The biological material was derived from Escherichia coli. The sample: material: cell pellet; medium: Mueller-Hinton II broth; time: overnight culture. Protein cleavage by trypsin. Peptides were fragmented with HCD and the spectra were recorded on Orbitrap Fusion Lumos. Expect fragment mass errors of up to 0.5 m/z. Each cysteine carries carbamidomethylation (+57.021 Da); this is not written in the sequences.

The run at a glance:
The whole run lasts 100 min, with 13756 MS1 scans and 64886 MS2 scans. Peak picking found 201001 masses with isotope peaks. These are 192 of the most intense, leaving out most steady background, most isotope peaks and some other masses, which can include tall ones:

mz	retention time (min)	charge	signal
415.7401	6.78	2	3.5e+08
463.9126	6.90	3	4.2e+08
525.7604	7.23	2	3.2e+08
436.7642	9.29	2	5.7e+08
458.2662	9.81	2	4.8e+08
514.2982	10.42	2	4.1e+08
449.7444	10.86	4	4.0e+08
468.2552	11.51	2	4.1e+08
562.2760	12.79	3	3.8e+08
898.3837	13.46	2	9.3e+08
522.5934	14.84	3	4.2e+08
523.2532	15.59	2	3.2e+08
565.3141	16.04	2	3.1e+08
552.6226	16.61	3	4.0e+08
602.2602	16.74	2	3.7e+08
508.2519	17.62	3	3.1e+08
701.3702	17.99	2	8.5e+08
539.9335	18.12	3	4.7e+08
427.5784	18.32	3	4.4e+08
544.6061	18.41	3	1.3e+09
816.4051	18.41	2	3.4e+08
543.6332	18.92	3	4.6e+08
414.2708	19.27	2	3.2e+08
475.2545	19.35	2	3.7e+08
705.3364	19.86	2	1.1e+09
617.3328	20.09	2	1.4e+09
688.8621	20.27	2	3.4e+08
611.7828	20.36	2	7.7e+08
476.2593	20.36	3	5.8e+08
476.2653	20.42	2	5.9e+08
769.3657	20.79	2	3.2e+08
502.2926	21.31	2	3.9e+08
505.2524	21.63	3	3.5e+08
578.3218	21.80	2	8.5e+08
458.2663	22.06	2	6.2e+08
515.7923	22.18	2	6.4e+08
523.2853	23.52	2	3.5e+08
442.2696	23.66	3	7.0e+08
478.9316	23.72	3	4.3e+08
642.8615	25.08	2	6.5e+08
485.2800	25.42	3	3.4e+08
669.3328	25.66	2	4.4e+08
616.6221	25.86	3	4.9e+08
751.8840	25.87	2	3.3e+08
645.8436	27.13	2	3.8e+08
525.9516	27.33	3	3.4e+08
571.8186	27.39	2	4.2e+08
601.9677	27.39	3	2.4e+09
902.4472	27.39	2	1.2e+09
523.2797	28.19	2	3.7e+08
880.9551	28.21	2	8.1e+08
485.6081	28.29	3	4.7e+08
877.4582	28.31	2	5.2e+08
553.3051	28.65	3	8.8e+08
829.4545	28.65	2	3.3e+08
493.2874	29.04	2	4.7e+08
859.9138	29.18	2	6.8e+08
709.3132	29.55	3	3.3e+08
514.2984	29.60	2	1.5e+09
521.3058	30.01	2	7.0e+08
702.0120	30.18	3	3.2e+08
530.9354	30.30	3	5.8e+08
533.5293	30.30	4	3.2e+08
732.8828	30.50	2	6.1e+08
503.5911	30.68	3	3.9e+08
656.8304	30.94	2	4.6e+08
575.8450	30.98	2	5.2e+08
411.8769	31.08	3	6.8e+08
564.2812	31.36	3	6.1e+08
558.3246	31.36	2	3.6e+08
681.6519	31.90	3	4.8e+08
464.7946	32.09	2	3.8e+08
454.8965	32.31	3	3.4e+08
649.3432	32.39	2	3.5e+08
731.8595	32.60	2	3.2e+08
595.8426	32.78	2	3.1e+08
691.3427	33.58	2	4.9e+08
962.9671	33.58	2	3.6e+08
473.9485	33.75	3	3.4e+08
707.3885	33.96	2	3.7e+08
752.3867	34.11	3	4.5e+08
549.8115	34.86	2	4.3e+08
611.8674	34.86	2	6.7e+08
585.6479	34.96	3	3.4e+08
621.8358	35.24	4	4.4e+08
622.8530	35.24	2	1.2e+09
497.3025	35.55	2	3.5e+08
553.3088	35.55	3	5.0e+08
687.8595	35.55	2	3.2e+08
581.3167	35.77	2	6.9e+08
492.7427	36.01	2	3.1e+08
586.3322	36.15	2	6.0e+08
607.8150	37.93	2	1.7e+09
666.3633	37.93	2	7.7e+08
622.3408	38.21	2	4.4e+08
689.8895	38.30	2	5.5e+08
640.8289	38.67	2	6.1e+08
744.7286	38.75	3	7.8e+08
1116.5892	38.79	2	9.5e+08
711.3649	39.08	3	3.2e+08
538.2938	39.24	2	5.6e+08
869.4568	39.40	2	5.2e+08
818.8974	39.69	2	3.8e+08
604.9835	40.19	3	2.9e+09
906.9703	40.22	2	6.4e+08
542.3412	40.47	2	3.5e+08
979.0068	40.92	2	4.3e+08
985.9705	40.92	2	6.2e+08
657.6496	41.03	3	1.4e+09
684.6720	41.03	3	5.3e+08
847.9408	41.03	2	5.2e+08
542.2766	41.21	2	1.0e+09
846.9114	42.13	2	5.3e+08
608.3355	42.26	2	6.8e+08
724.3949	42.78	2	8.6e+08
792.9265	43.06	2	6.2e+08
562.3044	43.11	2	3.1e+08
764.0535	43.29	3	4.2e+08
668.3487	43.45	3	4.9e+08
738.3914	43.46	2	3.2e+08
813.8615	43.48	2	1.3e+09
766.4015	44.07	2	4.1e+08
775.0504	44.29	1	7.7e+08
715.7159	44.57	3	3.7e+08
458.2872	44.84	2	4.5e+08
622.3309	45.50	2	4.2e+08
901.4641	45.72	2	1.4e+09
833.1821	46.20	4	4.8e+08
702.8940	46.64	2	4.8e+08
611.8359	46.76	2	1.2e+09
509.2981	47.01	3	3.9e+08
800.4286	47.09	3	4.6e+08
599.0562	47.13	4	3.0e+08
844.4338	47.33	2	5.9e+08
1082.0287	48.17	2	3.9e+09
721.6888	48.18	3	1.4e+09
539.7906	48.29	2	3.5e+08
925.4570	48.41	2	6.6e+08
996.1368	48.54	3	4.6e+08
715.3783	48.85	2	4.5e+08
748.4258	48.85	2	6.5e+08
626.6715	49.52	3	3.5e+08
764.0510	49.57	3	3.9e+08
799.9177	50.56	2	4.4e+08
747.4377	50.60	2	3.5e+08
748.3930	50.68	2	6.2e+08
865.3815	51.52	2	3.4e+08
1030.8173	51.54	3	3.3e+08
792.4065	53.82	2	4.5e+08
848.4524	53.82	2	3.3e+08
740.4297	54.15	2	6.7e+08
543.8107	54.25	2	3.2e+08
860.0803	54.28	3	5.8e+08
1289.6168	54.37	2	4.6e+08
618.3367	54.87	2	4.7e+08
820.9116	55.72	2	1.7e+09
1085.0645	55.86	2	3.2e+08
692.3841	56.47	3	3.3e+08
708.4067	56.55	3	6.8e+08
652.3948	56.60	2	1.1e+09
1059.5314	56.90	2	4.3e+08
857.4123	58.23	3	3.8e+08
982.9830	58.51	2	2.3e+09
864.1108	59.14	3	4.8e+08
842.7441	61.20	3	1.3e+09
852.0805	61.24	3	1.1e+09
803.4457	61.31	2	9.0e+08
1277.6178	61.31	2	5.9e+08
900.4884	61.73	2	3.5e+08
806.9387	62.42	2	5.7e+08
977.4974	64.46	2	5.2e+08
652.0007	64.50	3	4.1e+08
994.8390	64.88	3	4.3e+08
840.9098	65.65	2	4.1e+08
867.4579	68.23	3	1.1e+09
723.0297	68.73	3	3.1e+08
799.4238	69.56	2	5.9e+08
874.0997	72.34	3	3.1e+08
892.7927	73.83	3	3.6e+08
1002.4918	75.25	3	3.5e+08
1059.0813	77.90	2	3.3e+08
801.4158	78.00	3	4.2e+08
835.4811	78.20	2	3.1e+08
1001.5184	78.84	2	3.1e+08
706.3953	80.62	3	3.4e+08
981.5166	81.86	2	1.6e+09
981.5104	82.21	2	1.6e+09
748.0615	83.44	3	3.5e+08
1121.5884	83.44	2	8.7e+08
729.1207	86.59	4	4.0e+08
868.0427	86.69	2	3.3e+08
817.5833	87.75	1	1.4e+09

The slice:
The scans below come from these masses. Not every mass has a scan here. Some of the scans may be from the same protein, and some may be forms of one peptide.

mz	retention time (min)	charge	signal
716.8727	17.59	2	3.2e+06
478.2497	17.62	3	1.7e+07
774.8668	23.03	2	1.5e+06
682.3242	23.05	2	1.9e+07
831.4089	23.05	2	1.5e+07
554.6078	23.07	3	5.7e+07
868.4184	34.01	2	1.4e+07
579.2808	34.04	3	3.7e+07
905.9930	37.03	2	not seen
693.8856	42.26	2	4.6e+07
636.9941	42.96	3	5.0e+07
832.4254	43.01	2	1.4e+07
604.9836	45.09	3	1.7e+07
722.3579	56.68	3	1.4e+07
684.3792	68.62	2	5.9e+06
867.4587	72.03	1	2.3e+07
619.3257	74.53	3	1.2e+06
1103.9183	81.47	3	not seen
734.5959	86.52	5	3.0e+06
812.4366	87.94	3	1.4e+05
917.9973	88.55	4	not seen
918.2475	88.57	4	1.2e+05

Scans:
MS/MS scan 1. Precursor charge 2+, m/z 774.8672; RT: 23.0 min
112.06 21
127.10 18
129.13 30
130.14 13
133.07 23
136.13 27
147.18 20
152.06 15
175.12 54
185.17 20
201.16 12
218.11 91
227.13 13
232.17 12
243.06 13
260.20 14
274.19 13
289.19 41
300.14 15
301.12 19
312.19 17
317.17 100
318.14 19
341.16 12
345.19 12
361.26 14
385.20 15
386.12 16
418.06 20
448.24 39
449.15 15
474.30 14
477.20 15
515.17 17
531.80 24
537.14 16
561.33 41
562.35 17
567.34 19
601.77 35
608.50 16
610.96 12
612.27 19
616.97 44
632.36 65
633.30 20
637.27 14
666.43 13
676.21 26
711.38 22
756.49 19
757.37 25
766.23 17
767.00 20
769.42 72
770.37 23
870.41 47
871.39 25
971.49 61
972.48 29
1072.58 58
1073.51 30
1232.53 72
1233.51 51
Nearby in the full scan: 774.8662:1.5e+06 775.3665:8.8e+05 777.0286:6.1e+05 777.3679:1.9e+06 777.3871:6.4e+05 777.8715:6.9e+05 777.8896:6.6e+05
Labelled peaks:
mz,ion
175.12,y1
274.19,y2
361.26,y3
448.24,y4
561.33,y5
632.36,y6
769.42,y7
385.20,y7²⁺
870.41,y8
971.49,y9
1072.58,y10
1232.53,y11
616.97,y11²⁺
666.43,y12²⁺
218.11,b2
317.17,b3
477.20,b4
133.07,a1
289.19,a3
562.35,y5+i
633.30,y6+i
770.37,y7+i
871.39,y8+i
972.48,y9+i
1073.51,y10+i
1233.51,y11+i
Best hit: CGVCTTTHALSSVR [99%]

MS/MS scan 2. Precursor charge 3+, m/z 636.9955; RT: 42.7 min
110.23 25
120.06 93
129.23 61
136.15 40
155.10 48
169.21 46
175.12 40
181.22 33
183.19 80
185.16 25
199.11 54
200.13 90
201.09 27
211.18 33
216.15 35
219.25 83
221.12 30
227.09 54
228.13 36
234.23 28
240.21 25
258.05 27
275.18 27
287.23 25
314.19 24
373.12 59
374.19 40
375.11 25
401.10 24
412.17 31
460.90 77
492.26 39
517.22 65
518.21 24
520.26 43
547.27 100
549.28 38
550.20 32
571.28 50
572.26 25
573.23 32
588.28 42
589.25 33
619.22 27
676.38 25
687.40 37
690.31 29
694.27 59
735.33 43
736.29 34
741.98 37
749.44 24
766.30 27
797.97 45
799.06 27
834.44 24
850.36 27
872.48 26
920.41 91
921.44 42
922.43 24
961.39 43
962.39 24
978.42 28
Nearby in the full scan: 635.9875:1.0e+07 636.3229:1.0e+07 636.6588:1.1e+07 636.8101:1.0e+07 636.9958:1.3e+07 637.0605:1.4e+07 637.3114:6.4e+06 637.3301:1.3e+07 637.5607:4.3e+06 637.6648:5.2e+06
Labelled peaks:
mz,ion
234.23,y2
547.27,y5
694.27,y6
920.41,y8
314.19,b4
690.31,b7
676.38,y6-H2O
872.48,b9-H2O
120.06,immonium F
136.15,immonium Y
921.44,y8+i
Best hit: GKGAVNYLSVPEFPTDSK [90%]

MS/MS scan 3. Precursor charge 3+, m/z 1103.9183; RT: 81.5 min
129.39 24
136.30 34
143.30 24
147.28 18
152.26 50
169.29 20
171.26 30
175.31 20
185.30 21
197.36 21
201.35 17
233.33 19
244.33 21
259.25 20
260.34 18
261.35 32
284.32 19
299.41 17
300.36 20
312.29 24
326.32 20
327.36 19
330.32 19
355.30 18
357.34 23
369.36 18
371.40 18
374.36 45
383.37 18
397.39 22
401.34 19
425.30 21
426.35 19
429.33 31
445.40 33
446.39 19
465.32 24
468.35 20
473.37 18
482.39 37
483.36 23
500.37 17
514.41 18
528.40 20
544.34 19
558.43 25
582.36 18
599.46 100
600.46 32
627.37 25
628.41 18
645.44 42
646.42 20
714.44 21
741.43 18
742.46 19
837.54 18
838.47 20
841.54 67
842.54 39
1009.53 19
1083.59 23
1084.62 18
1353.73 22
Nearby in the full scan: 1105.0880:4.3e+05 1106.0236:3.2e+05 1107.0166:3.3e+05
Labelled peaks:
mz,ion
147.28,y1
374.36,y3
445.40,y4
558.43,y5
645.44,y6
841.54,y8
1083.59,y11
171.26,b2
300.36,b3
429.33,b4
528.40,b5
1009.53,b10
357.34,y3-NH3
143.30,a2
500.37,a5
136.30,immonium Y
646.42,y6+i
842.54,y8+i
1084.62,y11+i
Best hit: GIEEVGPNNVPYIVATITSNSAGGQPVSLANLK [90%]

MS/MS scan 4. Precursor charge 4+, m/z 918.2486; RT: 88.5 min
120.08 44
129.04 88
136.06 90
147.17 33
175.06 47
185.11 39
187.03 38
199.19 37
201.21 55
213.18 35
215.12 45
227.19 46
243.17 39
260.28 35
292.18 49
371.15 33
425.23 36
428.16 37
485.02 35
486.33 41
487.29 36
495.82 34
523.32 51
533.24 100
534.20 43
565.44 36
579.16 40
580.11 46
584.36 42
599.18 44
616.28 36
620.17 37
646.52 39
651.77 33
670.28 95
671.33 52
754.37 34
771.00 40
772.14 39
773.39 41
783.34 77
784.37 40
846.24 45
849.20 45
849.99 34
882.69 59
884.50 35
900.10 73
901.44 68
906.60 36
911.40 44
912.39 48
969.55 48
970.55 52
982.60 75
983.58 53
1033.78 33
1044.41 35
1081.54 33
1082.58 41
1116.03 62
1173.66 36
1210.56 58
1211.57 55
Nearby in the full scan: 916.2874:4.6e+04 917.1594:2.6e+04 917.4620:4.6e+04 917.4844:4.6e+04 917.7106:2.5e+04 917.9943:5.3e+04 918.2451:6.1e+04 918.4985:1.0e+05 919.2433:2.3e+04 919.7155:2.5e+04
Labelled peaks:
mz,ion
175.06,y1
533.24,y5
670.28,y6
783.34,y7
911.40,y8
982.60,y9
1081.54,y10
1210.56,y11
849.20,y16²⁺
969.55,y18²⁺
1033.78,y19²⁺
1044.41,b9
1173.66,b21²⁺
136.06,immonium Y
534.20,y5+i
671.33,y6+i
784.37,y7+i
983.58,y9+i
1211.57,y11+i
Best hit: ESTQNKLNEIVAIYQKLTGNTLEVAQLHSTLGR as its M+1 isotope [85%]

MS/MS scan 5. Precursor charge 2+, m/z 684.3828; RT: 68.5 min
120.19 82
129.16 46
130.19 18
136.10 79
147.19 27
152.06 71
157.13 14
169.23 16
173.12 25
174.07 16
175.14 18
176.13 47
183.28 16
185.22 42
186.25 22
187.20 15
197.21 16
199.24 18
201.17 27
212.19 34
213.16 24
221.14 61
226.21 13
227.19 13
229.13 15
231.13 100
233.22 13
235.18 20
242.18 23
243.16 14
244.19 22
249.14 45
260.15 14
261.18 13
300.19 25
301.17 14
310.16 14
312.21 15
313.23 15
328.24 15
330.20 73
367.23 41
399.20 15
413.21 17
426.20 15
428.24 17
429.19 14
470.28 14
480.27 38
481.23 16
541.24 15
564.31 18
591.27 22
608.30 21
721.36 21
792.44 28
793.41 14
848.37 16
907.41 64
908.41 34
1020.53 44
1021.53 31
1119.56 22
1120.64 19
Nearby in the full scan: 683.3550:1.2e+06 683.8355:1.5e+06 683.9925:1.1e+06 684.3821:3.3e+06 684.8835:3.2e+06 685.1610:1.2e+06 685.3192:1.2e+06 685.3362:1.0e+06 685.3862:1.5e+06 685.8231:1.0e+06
Labelled peaks:
mz,ion
147.19,y1
310.16,y2
367.23,y3
480.27,y4
608.30,y5
721.36,y6
792.44,y7
907.41,y8
1020.53,y9
1119.56,y10
249.14,b2
129.16,y1-H2O
591.27,y5-NH3
231.13,b2-H2O
330.20,b3-H2O
221.14,a2
136.10,immonium Y
481.23,y4+i
793.41,y7+i
908.41,y8+i
1021.53,y9+i
1120.64,y10+i
Best hit: FTVLDALQLGYK [99%]

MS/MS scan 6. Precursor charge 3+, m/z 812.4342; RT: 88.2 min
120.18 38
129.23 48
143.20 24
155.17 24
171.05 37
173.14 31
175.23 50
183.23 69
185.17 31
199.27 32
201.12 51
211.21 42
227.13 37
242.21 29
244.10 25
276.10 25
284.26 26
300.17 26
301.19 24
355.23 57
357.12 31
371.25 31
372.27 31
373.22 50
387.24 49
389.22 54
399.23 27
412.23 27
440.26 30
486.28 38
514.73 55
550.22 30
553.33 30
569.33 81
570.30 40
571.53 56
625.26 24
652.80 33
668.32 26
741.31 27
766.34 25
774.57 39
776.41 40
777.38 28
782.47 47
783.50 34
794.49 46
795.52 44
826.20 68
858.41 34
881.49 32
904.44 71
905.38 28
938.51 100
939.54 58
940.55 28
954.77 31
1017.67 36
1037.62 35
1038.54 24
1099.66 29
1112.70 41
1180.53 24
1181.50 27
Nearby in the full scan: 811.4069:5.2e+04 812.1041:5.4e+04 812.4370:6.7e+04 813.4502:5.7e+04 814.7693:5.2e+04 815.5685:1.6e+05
Labelled peaks:
mz,ion
175.23,y1
776.41,y6
904.44,y7
1017.67,y8
1180.53,y9
440.26,y10³⁺
1112.70,y19²⁺
774.57,y20³⁺
211.21,b2
766.34,b14²⁺
1099.66,b11-H2O
183.23,a2
905.38,y7+i
Best hit: LPPEVNLIAVAHYLQALECQR as its M+1 isotope [40%]

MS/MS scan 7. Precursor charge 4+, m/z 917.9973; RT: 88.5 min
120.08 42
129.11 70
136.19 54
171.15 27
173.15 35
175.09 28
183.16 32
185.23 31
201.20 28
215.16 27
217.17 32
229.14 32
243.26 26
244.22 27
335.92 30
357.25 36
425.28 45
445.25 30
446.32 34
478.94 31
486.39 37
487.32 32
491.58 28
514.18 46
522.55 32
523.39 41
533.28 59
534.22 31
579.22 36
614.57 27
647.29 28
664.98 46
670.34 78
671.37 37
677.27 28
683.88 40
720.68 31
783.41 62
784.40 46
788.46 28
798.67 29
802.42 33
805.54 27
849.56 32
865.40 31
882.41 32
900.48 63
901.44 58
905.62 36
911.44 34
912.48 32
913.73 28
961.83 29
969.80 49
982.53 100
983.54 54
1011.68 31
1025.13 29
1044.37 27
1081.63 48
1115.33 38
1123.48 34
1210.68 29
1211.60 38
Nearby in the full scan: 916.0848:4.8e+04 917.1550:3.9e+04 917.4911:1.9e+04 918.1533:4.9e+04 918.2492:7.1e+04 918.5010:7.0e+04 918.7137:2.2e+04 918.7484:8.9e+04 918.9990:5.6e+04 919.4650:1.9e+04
Labelled peaks:
mz,ion
175.09,y1
446.32,y4
533.28,y5
670.34,y6
783.41,y7
911.44,y8
982.53,y9
1081.63,y10
1210.68,y11
798.67,y15²⁺
905.62,y17²⁺
969.80,y18²⁺
1115.33,y20²⁺
217.17,b2
1044.37,b9
802.42,b14²⁺
1123.48,b20²⁺
335.92,y6²⁺ or b6-H2O²⁺
136.19,immonium Y
671.37,y6+i
983.54,y9+i
Best hit: ESTQNKLNEIVAIYQKLTGNTLEVAQLHSTLGR [99%]

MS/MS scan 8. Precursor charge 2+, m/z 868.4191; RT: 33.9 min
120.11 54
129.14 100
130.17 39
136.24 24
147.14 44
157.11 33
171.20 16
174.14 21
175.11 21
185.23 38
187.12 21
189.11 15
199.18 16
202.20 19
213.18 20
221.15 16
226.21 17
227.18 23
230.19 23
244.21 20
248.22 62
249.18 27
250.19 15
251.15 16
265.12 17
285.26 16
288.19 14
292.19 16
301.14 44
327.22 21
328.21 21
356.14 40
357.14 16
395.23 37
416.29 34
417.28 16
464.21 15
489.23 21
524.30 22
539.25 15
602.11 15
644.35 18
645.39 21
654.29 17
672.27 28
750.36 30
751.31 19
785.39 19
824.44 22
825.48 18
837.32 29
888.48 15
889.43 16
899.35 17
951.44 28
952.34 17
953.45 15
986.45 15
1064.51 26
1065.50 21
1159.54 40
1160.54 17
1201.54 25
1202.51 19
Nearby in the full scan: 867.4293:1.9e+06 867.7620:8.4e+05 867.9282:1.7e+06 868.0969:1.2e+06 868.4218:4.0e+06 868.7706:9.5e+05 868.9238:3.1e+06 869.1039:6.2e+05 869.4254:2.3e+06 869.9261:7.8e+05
Labelled peaks:
mz,ion
147.14,y1
248.22,y2
395.23,y3
524.30,y4
750.36,y6
837.32,y7
951.44,y8
1064.51,y9
1201.54,y10
157.11,b2
244.21,b3
672.27,b6
785.39,b7
899.35,b8
986.45,b9
230.19,y2-H2O
226.21,b3-H2O
327.22,b4-H2O
654.29,b6-H2O
129.14,a2
644.35,a6
120.11,immonium F
952.34,y8+i
1202.51,y10+i
Best hit: GVSTW[Trp->Kynurenin]HLNSPEEFTK [90%]

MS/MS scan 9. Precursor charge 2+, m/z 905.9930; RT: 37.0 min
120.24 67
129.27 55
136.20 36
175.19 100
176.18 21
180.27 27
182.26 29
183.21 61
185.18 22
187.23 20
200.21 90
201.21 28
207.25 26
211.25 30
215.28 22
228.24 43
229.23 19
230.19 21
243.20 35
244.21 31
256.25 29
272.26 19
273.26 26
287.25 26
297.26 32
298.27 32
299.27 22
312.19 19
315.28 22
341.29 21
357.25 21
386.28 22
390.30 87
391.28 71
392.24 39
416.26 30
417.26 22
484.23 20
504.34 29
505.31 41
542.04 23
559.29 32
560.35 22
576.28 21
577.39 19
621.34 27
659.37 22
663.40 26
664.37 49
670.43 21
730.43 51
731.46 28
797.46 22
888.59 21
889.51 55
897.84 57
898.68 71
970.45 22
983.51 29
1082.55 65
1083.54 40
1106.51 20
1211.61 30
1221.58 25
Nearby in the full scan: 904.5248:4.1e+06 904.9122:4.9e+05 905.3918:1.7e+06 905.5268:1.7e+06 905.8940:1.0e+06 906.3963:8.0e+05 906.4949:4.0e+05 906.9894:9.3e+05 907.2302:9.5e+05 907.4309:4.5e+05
Labelled peaks:
mz,ion
175.19,y1
670.43,y6
983.51,y9
1082.55,y10
542.04,y10²⁺
1211.61,y11
215.28,b2
272.26,b3
386.28,b4
187.23,a2
897.84,parent-NH3²⁺
1083.54,y10+i
Best hit: LTGNTLEVAQ[Deamidated]LHSTLGR [95%]

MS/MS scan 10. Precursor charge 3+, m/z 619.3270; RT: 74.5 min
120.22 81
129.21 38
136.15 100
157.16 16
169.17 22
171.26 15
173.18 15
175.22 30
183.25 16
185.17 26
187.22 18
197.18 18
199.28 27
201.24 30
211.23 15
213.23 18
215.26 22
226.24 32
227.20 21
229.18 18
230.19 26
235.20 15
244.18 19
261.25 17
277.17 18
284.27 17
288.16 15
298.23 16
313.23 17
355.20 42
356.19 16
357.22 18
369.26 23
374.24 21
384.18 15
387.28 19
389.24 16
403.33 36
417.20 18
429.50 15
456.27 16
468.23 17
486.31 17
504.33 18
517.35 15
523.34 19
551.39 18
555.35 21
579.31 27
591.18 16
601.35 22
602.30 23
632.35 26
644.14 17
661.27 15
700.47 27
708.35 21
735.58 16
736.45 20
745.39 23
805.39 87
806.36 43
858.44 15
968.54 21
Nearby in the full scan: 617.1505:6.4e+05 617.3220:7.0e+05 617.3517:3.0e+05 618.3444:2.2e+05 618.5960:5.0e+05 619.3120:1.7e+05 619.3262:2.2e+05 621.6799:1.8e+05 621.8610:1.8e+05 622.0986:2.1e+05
Labelled peaks:
mz,ion
175.22,y1
389.24,y3
579.31,y4
708.35,y5
805.39,y6
403.33,y6²⁺
968.54,y7
735.58,y12²⁺
387.28,b4
486.31,b5
468.23,b5-H2O
288.16,a3
120.22,immonium F
136.15,immonium Y
806.36,y6+i
Best hit: VDTAVIAAFYPEW[Trp->Kynurenin]LTR [90%]

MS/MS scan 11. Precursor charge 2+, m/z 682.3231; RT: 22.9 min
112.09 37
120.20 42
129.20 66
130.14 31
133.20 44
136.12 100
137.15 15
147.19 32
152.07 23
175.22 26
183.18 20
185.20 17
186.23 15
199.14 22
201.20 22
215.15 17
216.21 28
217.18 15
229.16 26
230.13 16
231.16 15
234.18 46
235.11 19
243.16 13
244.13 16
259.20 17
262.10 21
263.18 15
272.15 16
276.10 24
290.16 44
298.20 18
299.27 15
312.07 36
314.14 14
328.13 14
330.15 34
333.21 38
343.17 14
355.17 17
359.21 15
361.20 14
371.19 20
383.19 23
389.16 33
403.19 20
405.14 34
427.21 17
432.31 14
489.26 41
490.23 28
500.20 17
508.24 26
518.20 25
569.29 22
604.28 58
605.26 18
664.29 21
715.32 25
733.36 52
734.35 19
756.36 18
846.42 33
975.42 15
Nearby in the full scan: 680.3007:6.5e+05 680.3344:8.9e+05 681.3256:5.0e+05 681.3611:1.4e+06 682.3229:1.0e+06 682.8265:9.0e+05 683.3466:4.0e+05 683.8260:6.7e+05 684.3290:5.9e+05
Labelled peaks:
mz,ion
147.19,y1
234.18,y2
333.21,y3
432.31,y4
489.26,y5
604.28,y6
733.36,y7
846.42,y8
975.42,y9
229.16,b2
389.16,b3
518.20,b4
129.20,y1-H2O
715.32,y7-H2O
371.19,b3-H2O
500.20,b4-H2O
201.20,a2
361.20,a3
605.26,y6+i
734.35,y7+i
Best hit: IDCEIEN[Deamidated]GVVSK [98%]

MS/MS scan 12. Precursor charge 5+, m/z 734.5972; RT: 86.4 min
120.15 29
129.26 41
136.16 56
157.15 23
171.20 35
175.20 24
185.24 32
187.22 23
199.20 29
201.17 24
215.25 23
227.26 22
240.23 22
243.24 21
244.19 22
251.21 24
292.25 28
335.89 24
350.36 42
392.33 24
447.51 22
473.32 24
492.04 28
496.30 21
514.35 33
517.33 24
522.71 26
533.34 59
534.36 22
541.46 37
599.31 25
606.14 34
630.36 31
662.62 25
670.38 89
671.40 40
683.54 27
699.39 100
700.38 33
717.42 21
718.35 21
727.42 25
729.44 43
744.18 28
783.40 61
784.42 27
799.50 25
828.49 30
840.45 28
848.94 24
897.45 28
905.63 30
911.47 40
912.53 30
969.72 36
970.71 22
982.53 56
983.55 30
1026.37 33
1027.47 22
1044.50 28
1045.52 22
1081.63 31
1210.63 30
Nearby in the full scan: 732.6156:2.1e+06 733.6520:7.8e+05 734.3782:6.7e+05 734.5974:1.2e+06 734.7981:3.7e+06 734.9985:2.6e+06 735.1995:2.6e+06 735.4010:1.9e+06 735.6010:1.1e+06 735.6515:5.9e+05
The same neutral mass as scan 7, at another charge, but 2 min earlier. Shared peaks include scan 7's y6, y7, y8, y9, y10, y11, y17²⁺ and y18²⁺.
Labelled peaks:
mz,ion
175.20,y1
533.34,y5
670.38,y6
783.40,y7
911.47,y8
982.53,y9
492.04,y9²⁺
1081.63,y10
541.46,y10²⁺
1210.63,y11
662.62,y12²⁺
848.94,y16²⁺
905.63,y17²⁺
969.72,y18²⁺
1044.50,b9
522.71,b9²⁺
157.15,y1-H2O
897.45,b8-H2O
335.89,y6²⁺ or b6-H2O²⁺
392.33,y7²⁺ or b7-H2O²⁺
136.16,immonium Y
534.36,y5+i
671.40,y6+i
912.53,y8+i
983.55,y9+i
1045.52,b9+i
Best hit: ESTQNKLNEIVAIYQKLTGNTLEVAQLHSTLGR [90%]

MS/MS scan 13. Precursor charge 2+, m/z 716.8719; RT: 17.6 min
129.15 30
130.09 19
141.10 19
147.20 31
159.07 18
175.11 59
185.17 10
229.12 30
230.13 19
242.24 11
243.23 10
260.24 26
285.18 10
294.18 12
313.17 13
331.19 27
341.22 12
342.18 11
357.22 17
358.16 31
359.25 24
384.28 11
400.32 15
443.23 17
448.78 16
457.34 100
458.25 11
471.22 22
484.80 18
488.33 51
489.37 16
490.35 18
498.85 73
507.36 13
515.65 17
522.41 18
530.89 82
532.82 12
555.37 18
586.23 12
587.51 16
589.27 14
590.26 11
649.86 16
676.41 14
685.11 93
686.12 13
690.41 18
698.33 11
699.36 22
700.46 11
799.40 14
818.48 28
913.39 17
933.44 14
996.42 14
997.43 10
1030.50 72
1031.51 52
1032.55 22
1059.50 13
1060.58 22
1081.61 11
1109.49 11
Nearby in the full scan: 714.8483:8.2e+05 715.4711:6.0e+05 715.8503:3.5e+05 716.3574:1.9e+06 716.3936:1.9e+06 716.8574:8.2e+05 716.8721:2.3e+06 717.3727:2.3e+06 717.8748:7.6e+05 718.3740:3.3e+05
Labelled peaks:
mz,ion
147.20,y1
260.24,y2
294.18,b2
457.34,b3
586.23,b4
799.40,b6
913.39,b7
1060.58,b8
530.89,b8²⁺
129.15,y1-H2O
242.24,y2-H2O
458.25,b3+i
Best hit: HRYEVNNM[Oxidation]LLK [99%]

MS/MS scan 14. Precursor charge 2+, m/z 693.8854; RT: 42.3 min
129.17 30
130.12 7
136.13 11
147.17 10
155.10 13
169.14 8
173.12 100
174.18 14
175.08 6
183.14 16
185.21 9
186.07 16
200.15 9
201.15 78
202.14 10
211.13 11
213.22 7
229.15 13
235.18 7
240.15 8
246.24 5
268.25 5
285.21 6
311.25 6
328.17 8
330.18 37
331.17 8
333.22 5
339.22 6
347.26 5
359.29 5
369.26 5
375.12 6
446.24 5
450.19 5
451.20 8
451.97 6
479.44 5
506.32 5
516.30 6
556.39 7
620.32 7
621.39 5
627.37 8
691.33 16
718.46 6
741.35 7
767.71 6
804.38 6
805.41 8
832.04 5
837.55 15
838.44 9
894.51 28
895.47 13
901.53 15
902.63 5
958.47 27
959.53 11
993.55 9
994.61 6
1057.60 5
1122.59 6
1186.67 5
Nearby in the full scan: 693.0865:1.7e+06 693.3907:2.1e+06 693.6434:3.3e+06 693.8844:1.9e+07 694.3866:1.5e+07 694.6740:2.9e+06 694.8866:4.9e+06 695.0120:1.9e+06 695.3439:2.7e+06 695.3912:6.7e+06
Labelled peaks:
mz,ion
147.17,y1
246.24,y2
359.29,y3
506.32,y4
620.32,y5
691.33,y6
804.38,y7
901.53,y8
451.20,y8²⁺
958.47,y9
1057.60,y10
1186.67,y11
201.15,b2
330.18,b3
129.17,y1-H2O
229.15,y2-NH3
183.14,b2-H2O
173.12,a2
902.63,y8+i
959.53,y9+i
Best hit: TVEVGPLANM[Oxidation]LVK [99%]

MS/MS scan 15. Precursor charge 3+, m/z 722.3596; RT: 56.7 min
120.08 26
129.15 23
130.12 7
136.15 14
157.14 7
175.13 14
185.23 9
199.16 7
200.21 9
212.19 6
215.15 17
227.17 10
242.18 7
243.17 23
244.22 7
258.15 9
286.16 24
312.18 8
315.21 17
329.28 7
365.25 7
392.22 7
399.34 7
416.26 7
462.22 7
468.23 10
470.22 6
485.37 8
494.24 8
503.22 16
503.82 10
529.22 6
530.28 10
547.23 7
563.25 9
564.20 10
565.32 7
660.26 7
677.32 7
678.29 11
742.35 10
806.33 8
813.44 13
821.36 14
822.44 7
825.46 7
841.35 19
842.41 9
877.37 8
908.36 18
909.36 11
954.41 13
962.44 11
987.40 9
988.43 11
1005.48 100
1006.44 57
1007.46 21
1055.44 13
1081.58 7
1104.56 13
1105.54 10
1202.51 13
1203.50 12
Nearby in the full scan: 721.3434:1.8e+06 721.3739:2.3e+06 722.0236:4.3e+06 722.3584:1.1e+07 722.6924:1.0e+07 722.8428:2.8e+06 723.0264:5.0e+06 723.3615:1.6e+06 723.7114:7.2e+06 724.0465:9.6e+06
Labelled peaks:
mz,ion
175.13,y1
329.28,y3
416.26,y4
530.28,y5
821.36,y7
908.36,y8
1005.48,y9
503.22,y9²⁺
1104.56,y10
286.16,b3
399.34,b4
962.44,b9
157.14,y1-H2O
312.18,y3-NH3
468.23,b5-H2O
258.15,a3
136.15,immonium Y
822.44,y7+i
909.36,y8+i
1006.44,y9+i
1105.54,y10+i
Best hit: DGIISNYQAVVPSTW[Trp->Kynurenin]NSGPR [85%]

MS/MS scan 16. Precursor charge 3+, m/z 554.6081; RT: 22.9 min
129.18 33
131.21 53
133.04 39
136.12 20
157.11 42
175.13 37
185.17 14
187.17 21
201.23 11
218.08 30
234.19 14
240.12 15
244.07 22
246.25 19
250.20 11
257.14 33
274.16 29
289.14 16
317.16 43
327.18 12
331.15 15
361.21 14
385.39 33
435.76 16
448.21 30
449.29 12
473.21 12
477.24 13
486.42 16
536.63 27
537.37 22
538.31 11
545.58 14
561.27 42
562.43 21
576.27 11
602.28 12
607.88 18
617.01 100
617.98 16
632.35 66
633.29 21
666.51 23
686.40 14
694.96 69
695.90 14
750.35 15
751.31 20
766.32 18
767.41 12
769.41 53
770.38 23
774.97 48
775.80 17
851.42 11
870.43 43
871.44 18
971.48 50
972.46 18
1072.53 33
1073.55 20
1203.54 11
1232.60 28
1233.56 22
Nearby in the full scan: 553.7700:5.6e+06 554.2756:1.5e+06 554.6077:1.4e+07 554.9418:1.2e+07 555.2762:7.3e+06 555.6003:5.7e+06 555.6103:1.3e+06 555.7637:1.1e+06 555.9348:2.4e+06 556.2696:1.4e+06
Relative to scan 1, the neutral mass is about 113.08 Da heavier. The peaks in common include scan 1's y7, y7²⁺, y8, y9, y10, y11, y11²⁺ and y12²⁺. Moved by the same mass: that scan's b2 to 331.15 (b3 here).
Labelled peaks:
mz,ion
175.13,y1
274.16,y2
361.21,y3
448.21,y4
561.27,y5
632.35,y6
769.41,y7
385.39,y7²⁺
870.43,y8
435.76,y8²⁺
971.48,y9
486.42,y9²⁺
1072.53,y10
536.63,y10²⁺
1232.60,y11
617.01,y11²⁺
666.51,y12²⁺
774.97,y14²⁺
331.15,b3
157.11,y1-H2O
477.24,y9-H2O²⁺
257.14,y7³⁺ or y2-NH3
607.88,b11²⁺ or y11-H2O²⁺
694.96,y13²⁺ or b13²⁺
449.29,y4+i
633.29,y6+i
770.38,y7+i
871.44,y8+i
972.46,y9+i
1073.55,y10+i
1233.56,y11+i
Best hit: ICGVCTTTHALSSVR [99%]

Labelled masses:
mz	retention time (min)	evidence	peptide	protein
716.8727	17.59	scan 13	HRYEVNNM[Oxidation]LLK	pyrG
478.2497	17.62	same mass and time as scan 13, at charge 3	HRYEVNNM[Oxidation]LLK	pyrG
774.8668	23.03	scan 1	CGVCTTTHALSSVR	hybC
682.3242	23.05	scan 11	IDCEIEN[Deamidated]GVVSK	hybC
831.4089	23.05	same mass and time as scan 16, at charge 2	ICGVCTTTHALSSVR	hybC
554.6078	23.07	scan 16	ICGVCTTTHALSSVR	hybC
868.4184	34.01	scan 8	GVSTW[Trp->Kynurenin]HLNSPEEFTK	hybC
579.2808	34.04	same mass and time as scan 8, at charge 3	GVSTW[Trp->Kynurenin]HLNSPEEFTK	hybC
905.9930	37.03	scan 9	LTGNTLEVAQ[Deamidated]LHSTLGR	hybC
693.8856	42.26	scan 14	TVEVGPLANM[Oxidation]LVK	hybC
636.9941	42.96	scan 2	GKGAVNYLSVPEFPTDSK	hybC
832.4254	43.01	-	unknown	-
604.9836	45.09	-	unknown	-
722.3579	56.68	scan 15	DGIISNYQAVVPSTW[Trp->Kynurenin]NSGPR	hybC
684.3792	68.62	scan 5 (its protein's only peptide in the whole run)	FTVLDALQLGYK	pncA (rests on one peptide)
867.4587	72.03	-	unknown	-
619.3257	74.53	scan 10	VDTAVIAAFYPEW[Trp->Kynurenin]LTR	hybC
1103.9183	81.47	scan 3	GIEEVGPNNVPYIVATITSNSAGGQPVSLANLK	tnaA
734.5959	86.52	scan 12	ESTQNKLNEIVAIYQKLTGNTLEVAQLHSTLGR	hybC
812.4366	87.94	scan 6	LPPEVNLIAVAHYLQALECQR as its M+1 isotope (only a guess)	hybC, if the peptide is right
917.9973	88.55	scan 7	ESTQNKLNEIVAIYQKLTGNTLEVAQLHSTLGR	hybC
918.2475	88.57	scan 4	ESTQNKLNEIVAIYQKLTGNTLEVAQLHSTLGR as its M+1 isotope	hybC

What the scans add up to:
- Scans 1, 2, 4, 7, 8, 9, 10, 11, 12, 14, 15 and 16: 10 peptides of Hydrogenase-2 large chain (hybC, P0ACE1). These scans cover residues 19-30, 60-74, 136-150, 260-293, 374-386, 392-424 and 490-509 of its 567 residues. Scan 6 may belong here too.